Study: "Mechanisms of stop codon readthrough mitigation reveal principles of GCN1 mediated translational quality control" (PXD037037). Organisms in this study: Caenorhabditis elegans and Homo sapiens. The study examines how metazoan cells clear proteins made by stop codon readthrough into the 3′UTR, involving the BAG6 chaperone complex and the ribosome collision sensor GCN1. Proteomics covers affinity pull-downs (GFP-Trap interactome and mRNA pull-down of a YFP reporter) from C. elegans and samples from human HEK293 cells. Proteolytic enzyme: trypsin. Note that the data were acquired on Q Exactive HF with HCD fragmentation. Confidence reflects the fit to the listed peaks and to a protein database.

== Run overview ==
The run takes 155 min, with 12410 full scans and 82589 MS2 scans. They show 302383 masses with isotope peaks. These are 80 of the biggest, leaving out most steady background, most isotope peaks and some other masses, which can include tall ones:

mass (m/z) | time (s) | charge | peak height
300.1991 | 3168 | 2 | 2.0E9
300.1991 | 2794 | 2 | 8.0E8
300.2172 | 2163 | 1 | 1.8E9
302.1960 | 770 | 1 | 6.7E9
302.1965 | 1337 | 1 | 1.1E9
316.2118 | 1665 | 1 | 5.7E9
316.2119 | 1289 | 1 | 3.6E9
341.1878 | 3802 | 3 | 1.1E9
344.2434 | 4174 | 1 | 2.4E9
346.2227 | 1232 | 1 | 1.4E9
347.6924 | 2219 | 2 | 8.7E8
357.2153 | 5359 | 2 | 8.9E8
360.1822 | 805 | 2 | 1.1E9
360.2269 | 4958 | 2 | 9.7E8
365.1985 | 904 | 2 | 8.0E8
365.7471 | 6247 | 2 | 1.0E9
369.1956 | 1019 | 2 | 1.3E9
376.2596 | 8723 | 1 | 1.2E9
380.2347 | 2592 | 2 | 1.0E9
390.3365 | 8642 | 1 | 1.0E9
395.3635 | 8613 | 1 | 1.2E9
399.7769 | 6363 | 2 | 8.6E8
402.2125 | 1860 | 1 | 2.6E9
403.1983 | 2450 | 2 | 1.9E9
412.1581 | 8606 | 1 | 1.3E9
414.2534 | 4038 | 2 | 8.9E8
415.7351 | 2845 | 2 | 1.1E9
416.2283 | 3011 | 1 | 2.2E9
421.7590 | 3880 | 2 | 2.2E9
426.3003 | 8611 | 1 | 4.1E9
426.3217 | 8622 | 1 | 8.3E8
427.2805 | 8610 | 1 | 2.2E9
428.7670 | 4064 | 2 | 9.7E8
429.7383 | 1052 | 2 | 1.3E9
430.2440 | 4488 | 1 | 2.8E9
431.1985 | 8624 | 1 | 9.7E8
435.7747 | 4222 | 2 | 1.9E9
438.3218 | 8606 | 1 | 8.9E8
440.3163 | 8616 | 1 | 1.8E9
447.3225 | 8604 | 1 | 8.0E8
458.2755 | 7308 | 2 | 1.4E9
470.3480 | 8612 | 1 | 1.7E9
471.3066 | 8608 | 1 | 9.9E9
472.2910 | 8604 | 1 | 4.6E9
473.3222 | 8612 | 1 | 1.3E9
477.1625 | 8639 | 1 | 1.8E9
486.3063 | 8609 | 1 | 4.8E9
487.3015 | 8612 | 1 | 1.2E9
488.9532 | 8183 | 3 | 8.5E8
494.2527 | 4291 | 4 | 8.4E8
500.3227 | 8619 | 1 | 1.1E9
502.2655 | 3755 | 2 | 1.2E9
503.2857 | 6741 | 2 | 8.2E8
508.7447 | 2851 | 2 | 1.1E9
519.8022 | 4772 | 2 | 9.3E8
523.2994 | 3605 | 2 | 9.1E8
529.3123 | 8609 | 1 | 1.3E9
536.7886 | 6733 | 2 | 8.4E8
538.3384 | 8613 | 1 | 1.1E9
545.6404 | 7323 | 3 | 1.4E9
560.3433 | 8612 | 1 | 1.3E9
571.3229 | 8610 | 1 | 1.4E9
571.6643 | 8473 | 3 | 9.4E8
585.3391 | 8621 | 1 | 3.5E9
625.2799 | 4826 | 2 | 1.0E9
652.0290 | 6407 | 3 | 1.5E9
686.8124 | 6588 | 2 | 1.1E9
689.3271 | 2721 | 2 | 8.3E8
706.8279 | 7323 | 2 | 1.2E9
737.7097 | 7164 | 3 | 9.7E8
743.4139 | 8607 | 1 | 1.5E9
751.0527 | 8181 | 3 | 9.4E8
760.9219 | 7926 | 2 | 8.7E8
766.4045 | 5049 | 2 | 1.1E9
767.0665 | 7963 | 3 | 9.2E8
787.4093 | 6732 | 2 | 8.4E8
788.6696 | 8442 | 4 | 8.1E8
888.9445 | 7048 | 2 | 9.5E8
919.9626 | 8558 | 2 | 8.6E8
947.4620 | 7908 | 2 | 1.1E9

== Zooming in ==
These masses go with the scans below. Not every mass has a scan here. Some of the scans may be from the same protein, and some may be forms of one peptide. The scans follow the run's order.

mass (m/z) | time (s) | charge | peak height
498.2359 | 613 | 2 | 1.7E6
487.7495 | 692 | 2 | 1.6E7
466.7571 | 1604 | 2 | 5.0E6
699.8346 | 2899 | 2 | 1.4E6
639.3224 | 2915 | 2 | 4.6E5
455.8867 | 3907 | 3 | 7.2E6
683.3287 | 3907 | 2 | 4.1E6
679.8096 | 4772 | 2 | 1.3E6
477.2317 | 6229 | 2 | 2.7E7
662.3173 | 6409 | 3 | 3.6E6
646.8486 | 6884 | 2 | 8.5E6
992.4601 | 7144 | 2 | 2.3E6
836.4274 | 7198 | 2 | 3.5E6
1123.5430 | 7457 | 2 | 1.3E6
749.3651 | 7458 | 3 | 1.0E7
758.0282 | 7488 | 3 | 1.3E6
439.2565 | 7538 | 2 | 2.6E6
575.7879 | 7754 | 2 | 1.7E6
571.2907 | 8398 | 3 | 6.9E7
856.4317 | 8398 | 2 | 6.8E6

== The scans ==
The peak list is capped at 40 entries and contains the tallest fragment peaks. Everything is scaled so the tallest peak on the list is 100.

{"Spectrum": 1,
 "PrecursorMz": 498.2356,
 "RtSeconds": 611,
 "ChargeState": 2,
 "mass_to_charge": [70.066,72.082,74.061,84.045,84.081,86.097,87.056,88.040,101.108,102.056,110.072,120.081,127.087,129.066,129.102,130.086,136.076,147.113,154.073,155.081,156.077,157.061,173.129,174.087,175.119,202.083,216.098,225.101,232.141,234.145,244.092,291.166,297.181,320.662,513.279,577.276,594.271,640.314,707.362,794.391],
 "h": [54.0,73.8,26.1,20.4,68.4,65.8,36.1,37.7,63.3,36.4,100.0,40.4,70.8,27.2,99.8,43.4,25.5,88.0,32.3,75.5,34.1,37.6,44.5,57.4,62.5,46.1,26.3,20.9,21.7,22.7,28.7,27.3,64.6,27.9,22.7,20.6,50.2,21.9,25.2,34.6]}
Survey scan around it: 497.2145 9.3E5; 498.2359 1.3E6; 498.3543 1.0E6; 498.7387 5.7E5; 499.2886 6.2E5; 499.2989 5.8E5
Top candidate: NSSLSSEGSK
Probability: 99%
Source protein: Rho-GAP domain-containing protein (srgp-1, Q19370)
Ions assigned: y1 at 147.113, y2 at 234.145, y3 at 291.166, y6 at 594.271, y7 at 707.362, y8 at 794.391, b2 at 202.083, y1-H2O at 129.102, y1-NH3 at 130.086, a1 at 87.056, a2 at 174.087, immonium E-H2O at 84.045, immonium K-NH3 at 84.081, immonium L/I at 86.097, immonium K at 101.108, immonium E at 102.056

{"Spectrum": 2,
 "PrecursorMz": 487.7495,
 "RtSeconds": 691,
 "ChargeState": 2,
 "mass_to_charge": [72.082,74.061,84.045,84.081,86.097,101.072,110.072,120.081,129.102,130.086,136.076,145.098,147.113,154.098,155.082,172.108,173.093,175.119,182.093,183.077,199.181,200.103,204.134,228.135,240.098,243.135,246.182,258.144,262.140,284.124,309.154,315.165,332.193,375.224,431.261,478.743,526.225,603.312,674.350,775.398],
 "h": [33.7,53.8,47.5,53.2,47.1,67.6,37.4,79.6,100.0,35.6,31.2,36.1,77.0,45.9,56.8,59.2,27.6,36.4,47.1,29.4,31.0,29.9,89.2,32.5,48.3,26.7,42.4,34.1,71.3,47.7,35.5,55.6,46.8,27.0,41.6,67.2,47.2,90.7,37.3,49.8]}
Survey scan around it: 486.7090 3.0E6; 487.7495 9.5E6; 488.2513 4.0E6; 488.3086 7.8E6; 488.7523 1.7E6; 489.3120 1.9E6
Top candidate: QATAGDVQGK
Probability: 99%
Source protein: Delta(3),Delta(2)-enoyl-CoA isomerase (ech-4, Q09603)
Ions assigned: y1 at 147.113, y2 at 204.134, y3 at 332.193, y4 at 431.261, y6 at 603.312, y7 at 674.350, y8 at 775.398, b2 at 200.103, y1-H2O at 129.102, y1-NH3 at 130.086, y3-NH3 at 315.165, b2-H2O at 182.093, b2-NH3 at 183.077, b3-NH3 at 284.124, b6-H2O at 526.225, a1 at 101.072, a2 at 172.108, prec-H2O++ at 478.743, AT-CO internal at 145.098, AT-H2O internal at 155.082, AT internal at 173.093, VQ internal at 228.135, immonium V at 72.082, immonium T at 74.061, immonium Q-NH3 at 84.045, immonium K-NH3 at 84.081

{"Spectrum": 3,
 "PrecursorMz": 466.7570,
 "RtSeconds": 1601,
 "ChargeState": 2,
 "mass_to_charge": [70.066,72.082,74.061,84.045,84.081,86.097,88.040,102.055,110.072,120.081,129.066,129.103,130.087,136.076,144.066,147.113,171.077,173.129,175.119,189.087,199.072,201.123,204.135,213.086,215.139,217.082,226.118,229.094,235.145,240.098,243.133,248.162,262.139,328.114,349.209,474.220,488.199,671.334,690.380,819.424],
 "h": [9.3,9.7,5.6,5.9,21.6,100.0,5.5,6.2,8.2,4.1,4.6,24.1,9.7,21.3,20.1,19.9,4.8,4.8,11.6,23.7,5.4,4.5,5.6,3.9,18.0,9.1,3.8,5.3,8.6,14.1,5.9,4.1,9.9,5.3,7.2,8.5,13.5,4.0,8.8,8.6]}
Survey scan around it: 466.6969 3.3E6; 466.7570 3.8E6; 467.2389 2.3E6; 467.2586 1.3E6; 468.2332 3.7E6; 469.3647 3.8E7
Top candidate: IENNLTTK
Probability: 99%
Source protein: Cation-transporting P-type ATPase N-terminal domain-containing protein (catp-3, O16331)
Ions assigned: y1 at 147.113, y2 at 248.162, y3 at 349.209, y6 at 690.380, y7 at 819.424, b2 at 243.133, y1-H2O at 129.103, y1-NH3 at 130.087, a2 at 215.139, immonium T at 74.061, immonium E-H2O at 84.045, immonium K-NH3 at 84.081, immonium L/I at 86.097, immonium E at 102.055

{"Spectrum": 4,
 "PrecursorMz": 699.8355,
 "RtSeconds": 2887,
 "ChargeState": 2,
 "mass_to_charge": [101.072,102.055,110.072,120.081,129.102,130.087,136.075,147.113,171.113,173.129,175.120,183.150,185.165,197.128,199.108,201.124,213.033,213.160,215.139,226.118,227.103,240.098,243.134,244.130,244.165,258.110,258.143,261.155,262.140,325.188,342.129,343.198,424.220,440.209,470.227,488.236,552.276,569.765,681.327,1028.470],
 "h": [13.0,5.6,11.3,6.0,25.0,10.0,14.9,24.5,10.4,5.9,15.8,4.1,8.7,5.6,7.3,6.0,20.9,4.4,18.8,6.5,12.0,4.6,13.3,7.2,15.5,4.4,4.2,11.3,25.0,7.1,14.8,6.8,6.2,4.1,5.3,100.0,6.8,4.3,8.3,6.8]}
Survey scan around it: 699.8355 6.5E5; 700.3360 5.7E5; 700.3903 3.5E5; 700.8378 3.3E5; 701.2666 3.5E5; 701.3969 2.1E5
Top candidate: IEQSLM[+15.9949]EGAYNK
Probability: 99%
Source protein: 26S proteasome non-ATPase regulatory subunit 8 (rpn-12, Q23449)
Ions assigned: y1 at 147.113, y2 at 261.155, y3 at 424.220, y5 at 552.276, y9 at 1028.470, b2 at 243.134, y1-H2O at 129.102, y1-NH3 at 130.087, y2-NH3 at 244.130, y10-H2O++ at 569.765, b4-H2O at 440.209, a2 at 215.139, a3 at 343.198, EGA-H2O internal at 240.098, EGA internal at 258.110, immonium Q at 101.072, immonium E at 102.055, immonium Y at 136.075

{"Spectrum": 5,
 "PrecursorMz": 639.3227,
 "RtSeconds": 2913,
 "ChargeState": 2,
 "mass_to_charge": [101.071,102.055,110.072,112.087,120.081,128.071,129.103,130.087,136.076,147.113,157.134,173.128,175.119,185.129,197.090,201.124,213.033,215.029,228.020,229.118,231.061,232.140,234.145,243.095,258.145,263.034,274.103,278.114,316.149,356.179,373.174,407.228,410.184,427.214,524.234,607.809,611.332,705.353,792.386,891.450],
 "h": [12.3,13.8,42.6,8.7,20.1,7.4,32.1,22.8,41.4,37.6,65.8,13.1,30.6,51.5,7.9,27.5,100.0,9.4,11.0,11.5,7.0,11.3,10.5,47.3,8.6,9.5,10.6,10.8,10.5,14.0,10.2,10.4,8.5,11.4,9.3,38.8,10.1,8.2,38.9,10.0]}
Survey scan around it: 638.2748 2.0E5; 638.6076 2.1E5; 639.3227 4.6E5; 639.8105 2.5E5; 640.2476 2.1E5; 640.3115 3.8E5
Top candidate: ISDAVSSTVENR
Probability: 99%
Source protein: C2H2-type domain-containing protein (ztf-9, Q23458)
Ions assigned: y1 at 175.119, y6 at 705.353, y7 at 792.386, y8 at 891.450, b2 at 201.124, b3 at 316.149, a2 at 173.128, immonium E at 102.055, immonium R-NH3 at 112.087

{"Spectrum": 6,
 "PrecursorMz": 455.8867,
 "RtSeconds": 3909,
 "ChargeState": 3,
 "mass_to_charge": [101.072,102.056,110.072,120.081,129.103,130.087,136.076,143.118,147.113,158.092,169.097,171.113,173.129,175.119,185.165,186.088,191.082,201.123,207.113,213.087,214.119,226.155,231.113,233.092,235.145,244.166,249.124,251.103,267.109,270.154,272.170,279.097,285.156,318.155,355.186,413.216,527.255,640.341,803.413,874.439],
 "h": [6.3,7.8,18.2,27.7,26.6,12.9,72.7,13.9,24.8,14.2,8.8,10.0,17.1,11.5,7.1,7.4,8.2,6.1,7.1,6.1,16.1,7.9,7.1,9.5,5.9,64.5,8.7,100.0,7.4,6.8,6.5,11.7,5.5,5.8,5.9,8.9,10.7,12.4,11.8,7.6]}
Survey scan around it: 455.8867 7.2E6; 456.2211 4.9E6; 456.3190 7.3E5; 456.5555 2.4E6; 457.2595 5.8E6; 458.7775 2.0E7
Top candidate: DYVNAYINHEK
Probability: 99%
Source protein: Delta(3),Delta(2)-enoyl-CoA isomerase (ech-4, Q09603)
Ions assigned: y1 at 147.113, y3 at 413.216, y3++ at 207.113, y4 at 527.255, y5 at 640.341, y6 at 803.413, y7 at 874.439, b2 at 279.097, y1-H2O at 129.103, y1-NH3 at 130.087, a2 at 251.103, NA-CO internal at 158.092, NA internal at 186.088, VN internal at 214.119, HE internal at 267.109, VNA internal at 285.156, immonium E at 102.056, immonium H at 110.072, immonium Y at 136.076

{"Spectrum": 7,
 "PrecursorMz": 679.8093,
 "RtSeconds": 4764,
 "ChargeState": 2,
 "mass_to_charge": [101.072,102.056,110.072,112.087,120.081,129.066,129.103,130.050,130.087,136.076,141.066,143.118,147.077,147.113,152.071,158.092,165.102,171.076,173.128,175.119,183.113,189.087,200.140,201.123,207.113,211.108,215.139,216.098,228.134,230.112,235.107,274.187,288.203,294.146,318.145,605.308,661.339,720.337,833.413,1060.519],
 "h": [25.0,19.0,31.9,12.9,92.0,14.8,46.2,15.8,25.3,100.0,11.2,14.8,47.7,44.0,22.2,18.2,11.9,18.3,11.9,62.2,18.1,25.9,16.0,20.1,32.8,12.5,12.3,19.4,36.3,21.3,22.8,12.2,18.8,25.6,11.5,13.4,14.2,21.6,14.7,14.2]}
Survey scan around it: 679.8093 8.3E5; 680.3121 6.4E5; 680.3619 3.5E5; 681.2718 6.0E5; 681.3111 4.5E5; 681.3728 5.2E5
Top candidate: YASGM[+15.9949]LDAMEVR
Probability: 99%
Source protein: Cation-transporting P-type ATPase N-terminal domain-containing protein (catp-3, O16331)
Ions assigned: y1 at 175.119, y2 at 274.187, y5 at 605.308, y6 at 720.337, y7 at 833.413, b2 at 235.107, y1-NH3 at 158.092, a2 at 207.113, a3 at 294.146, ASG internal at 216.098, immonium E at 102.056, immonium R-NH3 at 112.087, immonium Y at 136.076

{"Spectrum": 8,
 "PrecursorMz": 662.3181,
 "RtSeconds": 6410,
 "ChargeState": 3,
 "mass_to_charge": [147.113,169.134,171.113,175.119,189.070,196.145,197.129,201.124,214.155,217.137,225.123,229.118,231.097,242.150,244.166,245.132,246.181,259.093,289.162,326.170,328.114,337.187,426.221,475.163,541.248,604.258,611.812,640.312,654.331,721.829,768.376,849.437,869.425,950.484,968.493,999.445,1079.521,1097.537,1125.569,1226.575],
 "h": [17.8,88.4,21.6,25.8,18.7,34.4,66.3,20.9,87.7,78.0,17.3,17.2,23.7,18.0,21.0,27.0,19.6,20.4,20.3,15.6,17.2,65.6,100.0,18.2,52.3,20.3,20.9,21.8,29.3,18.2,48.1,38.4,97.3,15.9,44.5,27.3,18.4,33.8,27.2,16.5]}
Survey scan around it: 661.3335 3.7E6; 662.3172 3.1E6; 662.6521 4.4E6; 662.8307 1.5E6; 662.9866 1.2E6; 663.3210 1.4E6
Top candidate: QIGMIDTEEVTNLDHNR
Probability: 99%
Source protein: Cation-transporting P-type ATPase N-terminal domain-containing protein (catp-3, O16331)
Ions assigned: y1 at 175.119, y2 at 289.162, y3 at 426.221, y4 at 541.248, y5 at 654.331, y6 at 768.376, y7 at 869.425, y8 at 968.493, y9 at 1097.537, y10 at 1226.575, y12++ at 721.829, b2 at 242.150, y8-H2O at 950.484, y9-H2O at 1079.521, b2-NH3 at 225.123, b6-H2O at 640.312, b9-H2O at 999.445, a2 at 214.155, IG internal at 171.113, GM internal at 189.070, VT internal at 201.124, MI-CO internal at 217.137, ID internal at 229.118, TE internal at 231.097, MI internal at 245.132, EE internal at 259.093

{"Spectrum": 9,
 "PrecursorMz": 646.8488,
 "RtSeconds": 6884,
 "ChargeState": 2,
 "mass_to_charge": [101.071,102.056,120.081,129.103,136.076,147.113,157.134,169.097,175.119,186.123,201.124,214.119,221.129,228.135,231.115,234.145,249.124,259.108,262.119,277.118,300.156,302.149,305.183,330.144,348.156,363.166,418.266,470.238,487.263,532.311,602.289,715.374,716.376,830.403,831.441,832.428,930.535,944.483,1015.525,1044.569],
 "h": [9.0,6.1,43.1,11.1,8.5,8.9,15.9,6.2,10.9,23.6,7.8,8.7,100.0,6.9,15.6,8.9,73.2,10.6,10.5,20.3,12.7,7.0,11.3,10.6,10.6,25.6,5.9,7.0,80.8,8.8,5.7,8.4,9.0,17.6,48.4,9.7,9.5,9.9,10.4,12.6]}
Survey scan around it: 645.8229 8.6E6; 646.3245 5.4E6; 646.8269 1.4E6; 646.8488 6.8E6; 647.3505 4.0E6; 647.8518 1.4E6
Top candidate: TFNVGELNLASK
Probability: 99%
Source protein: TransThyretin-Related family domain (ttr-30, Q22341)
Ions assigned: y1 at 147.113, y2 at 234.145, y3 at 305.183, y4 at 418.266, y5 at 532.311, y10 at 1044.569, b2 at 249.124, b3 at 363.166, y1-H2O at 129.103, b2-H2O at 231.115, a2 at 221.129, NV-CO internal at 186.123, NV internal at 214.119, LN internal at 228.135, FN internal at 262.119, GEL internal at 300.156, immonium E at 102.056, immonium F at 120.081
Probable co-eluting peptide: EFAIDLDPNTR (2+, m/z 645.82): y1 at 175.119, b2 at 277.118, b3 at 348.156, y4 at 487.263, y5 at 602.289, y6 at 715.374, y7 at 830.403

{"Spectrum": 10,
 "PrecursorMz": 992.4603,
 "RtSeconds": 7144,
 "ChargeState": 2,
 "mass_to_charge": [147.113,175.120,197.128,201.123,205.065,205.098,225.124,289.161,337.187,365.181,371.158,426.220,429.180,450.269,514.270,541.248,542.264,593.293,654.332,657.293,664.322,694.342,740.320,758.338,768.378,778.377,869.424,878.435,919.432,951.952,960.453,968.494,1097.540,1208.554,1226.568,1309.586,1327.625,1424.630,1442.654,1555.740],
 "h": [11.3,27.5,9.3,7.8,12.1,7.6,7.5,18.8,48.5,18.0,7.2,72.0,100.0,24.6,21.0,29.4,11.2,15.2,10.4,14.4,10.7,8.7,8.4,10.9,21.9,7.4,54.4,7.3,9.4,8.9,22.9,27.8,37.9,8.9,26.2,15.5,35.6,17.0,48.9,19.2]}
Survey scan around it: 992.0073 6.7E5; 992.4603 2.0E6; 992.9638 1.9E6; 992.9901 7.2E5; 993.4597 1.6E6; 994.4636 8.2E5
Relative to scan 8, the neutral mass is about 1.03 Da lighter. The peaks in common include scan 8's y3, y4, y5, y6, y7, y8, y9 and y10.
Top candidate: [-17.0265]-QIGM[+15.9949]IDTEEVTNLDHNR
Probability: 99%
Source protein: Cation-transporting P-type ATPase N-terminal domain-containing protein (catp-3, O16331)
Ions assigned: y1 at 175.120, y2 at 289.161, y3 at 426.220, y4 at 541.248, y5 at 654.332, y6 at 768.378, y7 at 869.424, y8 at 968.494, y9 at 1097.540, y10 at 1226.568, y11 at 1327.625, y11++ at 664.322, y12 at 1442.654, y13 at 1555.740, y13++ at 778.377, b2 at 225.124, b4 at 429.180, b5 at 542.264, b6 at 657.293, b7 at 758.338, y10-H2O at 1208.554, y12-H2O at 1424.630, b4-CH4SO at 365.181, b6-CH4SO at 593.293, b7-CH4SO at 694.342, b7-H2O at 740.320, a2 at 197.128, a5 at 514.270, VT internal at 201.123, GM[+15.9949] internal at 205.065

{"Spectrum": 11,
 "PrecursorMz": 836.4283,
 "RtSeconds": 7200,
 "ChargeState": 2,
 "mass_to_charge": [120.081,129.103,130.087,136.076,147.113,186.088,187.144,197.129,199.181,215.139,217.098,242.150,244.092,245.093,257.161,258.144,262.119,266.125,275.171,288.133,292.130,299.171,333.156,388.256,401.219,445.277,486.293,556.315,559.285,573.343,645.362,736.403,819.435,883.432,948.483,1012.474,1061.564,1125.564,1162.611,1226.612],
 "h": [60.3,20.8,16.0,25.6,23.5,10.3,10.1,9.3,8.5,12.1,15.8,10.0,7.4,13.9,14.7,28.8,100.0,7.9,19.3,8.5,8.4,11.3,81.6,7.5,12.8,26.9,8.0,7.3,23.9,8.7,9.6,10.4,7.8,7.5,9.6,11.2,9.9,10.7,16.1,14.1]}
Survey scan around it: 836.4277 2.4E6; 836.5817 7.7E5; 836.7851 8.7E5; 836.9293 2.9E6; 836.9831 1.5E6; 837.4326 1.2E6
Top candidate: FNALTLEM[+15.9949]YQGIQK
Probability: 99%
Source protein: Delta(3),Delta(2)-enoyl-CoA isomerase (ech-4, Q09603)
Ions assigned: y1 at 147.113, y2 at 275.171, y3 at 388.256, y4 at 445.277, y5 at 573.343, y6 at 736.403, y7 at 883.432, y8 at 1012.474, y9 at 1125.564, y10 at 1226.612, b2 at 262.119, b3 at 333.156, y1-H2O at 129.103, y1-NH3 at 130.087, y2-H2O at 257.161, y2-NH3 at 258.144, y5-NH3 at 556.315, y7-CH4SO at 819.435, y8-CH4SO at 948.483, y9-CH4SO at 1061.564, y10-CH4SO at 1162.611, b2-NH3 at 245.093, NA internal at 186.088, LT-CO internal at 187.144, LT-H2O internal at 197.129, LT internal at 215.139, IQ internal at 242.150, YQ internal at 292.130, NAL internal at 299.171, immonium F at 120.081, immonium Y at 136.076

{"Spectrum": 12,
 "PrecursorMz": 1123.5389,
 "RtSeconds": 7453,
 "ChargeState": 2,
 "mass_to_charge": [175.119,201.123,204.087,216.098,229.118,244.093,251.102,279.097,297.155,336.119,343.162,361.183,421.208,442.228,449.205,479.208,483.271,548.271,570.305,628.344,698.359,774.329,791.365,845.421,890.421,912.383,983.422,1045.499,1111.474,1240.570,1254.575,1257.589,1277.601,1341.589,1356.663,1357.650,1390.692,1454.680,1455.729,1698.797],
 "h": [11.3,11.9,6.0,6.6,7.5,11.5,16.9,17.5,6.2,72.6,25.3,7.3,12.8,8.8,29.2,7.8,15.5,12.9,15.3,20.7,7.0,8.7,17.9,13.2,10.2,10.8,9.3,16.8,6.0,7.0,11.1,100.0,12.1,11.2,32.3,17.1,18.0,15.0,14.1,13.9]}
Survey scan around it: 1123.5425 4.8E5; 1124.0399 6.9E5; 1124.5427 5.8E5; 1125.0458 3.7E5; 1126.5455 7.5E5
Top candidate: DYGLVNEVVPDAEFQSHAQK
Probability: 99%
Source protein: Delta(3),Delta(2)-enoyl-CoA isomerase (ech-4, Q09603)
Ions assigned: y4 at 483.271, y5 at 570.305, y6 at 698.359, y7 at 845.421, y9 at 1045.499, y11 at 1257.589, y12 at 1356.663, y13 at 1455.729, y15 at 1698.797, b2 at 279.097, b3 at 336.119, b4 at 449.205, b5 at 548.271, b7 at 791.365, b8 at 890.421, y11-NH3 at 1240.570, b7-NH3 at 774.329, a2 at 251.102, a4 at 421.208, EV-CO internal at 201.123, QS internal at 216.098, EV internal at 229.118, NE internal at 244.093, VNE internal at 343.162, VNEV internal at 442.228

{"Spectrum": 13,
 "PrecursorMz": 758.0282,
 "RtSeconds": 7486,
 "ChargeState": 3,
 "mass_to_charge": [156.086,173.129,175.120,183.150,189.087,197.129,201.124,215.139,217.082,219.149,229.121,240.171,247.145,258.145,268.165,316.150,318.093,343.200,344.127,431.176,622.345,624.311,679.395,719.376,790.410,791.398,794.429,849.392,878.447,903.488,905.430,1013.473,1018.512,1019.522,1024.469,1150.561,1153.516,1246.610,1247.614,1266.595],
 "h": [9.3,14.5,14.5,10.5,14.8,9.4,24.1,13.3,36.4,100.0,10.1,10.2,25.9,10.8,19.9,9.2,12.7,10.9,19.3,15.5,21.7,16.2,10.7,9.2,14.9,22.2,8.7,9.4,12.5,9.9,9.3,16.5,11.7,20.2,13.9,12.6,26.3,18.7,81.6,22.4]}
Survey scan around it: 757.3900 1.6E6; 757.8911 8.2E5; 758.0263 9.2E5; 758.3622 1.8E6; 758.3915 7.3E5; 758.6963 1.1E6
Top candidate: FVSEIDSDLLEDDDRTFQK
Probability: 90%
Source protein: Phosphotransferase (hxk-1, Q19440)
Ions assigned: y5 at 679.395, y6 at 794.429, y8 at 1024.469, y9 at 1153.516, y10 at 1266.595, y15++ at 905.430, y17++ at 1013.473, b2 at 247.145, y2-NH3 at 258.145, a2 at 219.149, VSE internal at 316.150, DSD internal at 318.093, IDSD internal at 431.176

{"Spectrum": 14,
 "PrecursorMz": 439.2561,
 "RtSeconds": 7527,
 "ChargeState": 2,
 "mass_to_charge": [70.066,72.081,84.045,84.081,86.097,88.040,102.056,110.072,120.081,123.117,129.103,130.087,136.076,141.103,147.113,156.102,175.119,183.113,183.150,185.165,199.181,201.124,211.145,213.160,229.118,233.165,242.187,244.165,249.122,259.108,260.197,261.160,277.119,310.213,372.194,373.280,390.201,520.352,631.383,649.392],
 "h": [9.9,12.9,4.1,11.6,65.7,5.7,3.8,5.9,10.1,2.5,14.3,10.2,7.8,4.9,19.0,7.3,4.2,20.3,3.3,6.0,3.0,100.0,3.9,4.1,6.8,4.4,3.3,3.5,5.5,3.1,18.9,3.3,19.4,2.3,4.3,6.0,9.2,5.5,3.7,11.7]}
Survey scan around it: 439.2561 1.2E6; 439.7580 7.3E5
Top candidate: DIEFILK
Probability: 90%
Source protein: Transcription initiation factor TFIID subunit 12 (taf-12, Q9U226)
Ions assigned: y1 at 147.113, y2 at 260.197, y3 at 373.280, y4 at 520.352, y5 at 649.392, b2 at 229.118, y1-H2O at 129.103, y1-NH3 at 130.087, y2-H2O at 242.187, y5-H2O at 631.383, a1 at 88.040, a2 at 201.124, FI-CO internal at 233.165, EF-CO internal at 249.122, EF-H2O internal at 259.108, FI internal at 261.160, EF internal at 277.119, IEF-H2O internal at 372.194, IEF internal at 390.201, immonium E-H2O at 84.045, immonium K-NH3 at 84.081, immonium L/I at 86.097, immonium E at 102.056, immonium F at 120.081

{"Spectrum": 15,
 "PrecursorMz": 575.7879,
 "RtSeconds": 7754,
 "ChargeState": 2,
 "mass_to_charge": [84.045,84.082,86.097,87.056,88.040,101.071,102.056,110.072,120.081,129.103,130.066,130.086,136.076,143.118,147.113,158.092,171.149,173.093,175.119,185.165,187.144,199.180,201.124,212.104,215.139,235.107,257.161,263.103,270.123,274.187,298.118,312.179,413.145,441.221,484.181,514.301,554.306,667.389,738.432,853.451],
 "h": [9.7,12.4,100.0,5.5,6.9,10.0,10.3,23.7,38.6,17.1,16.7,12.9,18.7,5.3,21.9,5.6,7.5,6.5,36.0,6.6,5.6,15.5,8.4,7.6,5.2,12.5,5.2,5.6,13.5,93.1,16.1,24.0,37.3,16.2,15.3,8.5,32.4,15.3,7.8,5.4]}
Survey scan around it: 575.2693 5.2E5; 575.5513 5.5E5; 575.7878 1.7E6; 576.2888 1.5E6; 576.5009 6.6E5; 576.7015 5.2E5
Top candidate: [-17.0265]-QWDALLEHR
Probability: 99%
Source protein: Cation-transporting P-type ATPase N-terminal domain-containing protein (catp-3, O16331)
Ions assigned: y1 at 175.119, y2 at 312.179, y3 at 441.221, y4 at 554.306, y5 at 667.389, y6 at 738.432, y7 at 853.451, b2 at 298.118, b3 at 413.145, b4 at 484.181, y1-NH3 at 158.092, a1 at 84.045, a2 at 270.123, immonium L/I at 86.097, immonium D at 88.040, immonium Q at 101.071, immonium E at 102.056, immonium H at 110.072

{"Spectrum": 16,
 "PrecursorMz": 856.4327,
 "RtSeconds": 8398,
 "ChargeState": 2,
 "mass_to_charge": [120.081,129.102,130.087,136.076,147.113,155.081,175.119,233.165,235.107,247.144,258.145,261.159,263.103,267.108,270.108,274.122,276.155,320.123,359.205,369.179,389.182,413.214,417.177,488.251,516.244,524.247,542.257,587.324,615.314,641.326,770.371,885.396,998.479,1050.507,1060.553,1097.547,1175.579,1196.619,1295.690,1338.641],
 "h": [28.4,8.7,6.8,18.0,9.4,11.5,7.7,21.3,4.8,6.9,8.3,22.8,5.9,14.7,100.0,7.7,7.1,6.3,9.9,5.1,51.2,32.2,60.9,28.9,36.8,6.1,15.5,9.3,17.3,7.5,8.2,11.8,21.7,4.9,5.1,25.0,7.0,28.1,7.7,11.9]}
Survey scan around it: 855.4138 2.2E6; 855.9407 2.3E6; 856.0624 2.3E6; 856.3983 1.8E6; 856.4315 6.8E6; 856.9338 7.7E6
Top candidate: PGDFVVVLDEVEHEK
Probability: 99%
Source protein: DNaJ domain (Prokaryotic heat shock protein) (dnj-12, O45502)
Ions assigned: y1 at 147.113, y2 at 276.155, y3 at 413.214, y4 at 542.257, y5 at 641.326, y6 at 770.371, y7 at 885.396, y8 at 998.479, y9 at 1097.547, y10 at 1196.619, y11 at 1295.690, b2 at 155.081, b3 at 270.108, b4 at 417.177, b5 at 516.244, b6 at 615.314, y1-H2O at 129.102, y1-NH3 at 130.087, y2-H2O at 258.145, y4-H2O at 524.247, a4 at 389.182, a5 at 488.251, DF-CO internal at 235.107, FV internal at 247.144, DF internal at 263.103, EH internal at 267.108, GDF internal at 320.123, immonium F at 120.081

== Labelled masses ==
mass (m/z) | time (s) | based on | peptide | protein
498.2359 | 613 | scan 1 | NSSLSSEGSK | srgp-1
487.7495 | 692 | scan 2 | QATAGDVQGK | ech-4
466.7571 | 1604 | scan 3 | IENNLTTK | catp-3
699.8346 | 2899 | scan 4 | IEQSLM[+15.9949]EGAYNK | rpn-12
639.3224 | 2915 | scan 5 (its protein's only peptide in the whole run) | ISDAVSSTVENR | ztf-9 (rests on one peptide)
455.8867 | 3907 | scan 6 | DYVNAYINHEK | ech-4
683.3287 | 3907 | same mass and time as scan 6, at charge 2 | DYVNAYINHEK | ech-4
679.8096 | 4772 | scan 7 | YASGM[+15.9949]LDAMEVR | catp-3
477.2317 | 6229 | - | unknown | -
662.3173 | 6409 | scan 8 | QIGMIDTEEVTNLDHNR | catp-3
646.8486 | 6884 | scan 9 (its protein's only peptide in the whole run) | TFNVGELNLASK | ttr-30 (rests on one peptide)
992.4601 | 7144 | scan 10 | [-17.0265]-QIGM[+15.9949]IDTEEVTNLDHNR | catp-3
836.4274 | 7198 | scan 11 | FNALTLEM[+15.9949]YQGIQK | ech-4
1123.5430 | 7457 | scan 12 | DYGLVNEVVPDAEFQSHAQK | ech-4
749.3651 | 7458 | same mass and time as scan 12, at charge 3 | DYGLVNEVVPDAEFQSHAQK | ech-4
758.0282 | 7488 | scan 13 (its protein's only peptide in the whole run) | FVSEIDSDLLEDDDRTFQK | hxk-1 (rests on one peptide)
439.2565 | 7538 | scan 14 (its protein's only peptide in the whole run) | DIEFILK | taf-12 (rests on one peptide)
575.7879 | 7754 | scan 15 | [-17.0265]-QWDALLEHR | catp-3
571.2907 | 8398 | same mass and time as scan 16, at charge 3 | PGDFVVVLDEVEHEK | dnj-12
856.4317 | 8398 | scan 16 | PGDFVVVLDEVEHEK | dnj-12

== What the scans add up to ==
- Scans 2, 6, 11 and 12: 4 peptides of Delta(3),Delta(2)-enoyl-CoA isomerase (ech-4, Q09603). These scans cover residues 57-66, 148-161, 217-227 and 304-323 of its 385 residues.
- Scans 3, 7, 8, 10 and 15: 4 peptides of Cation-transporting P-type ATPase N-terminal domain-containing protein (catp-3, O16331). These scans cover residues 446-453, 490-501, 668-684 and 710-718 of its 1054 residues.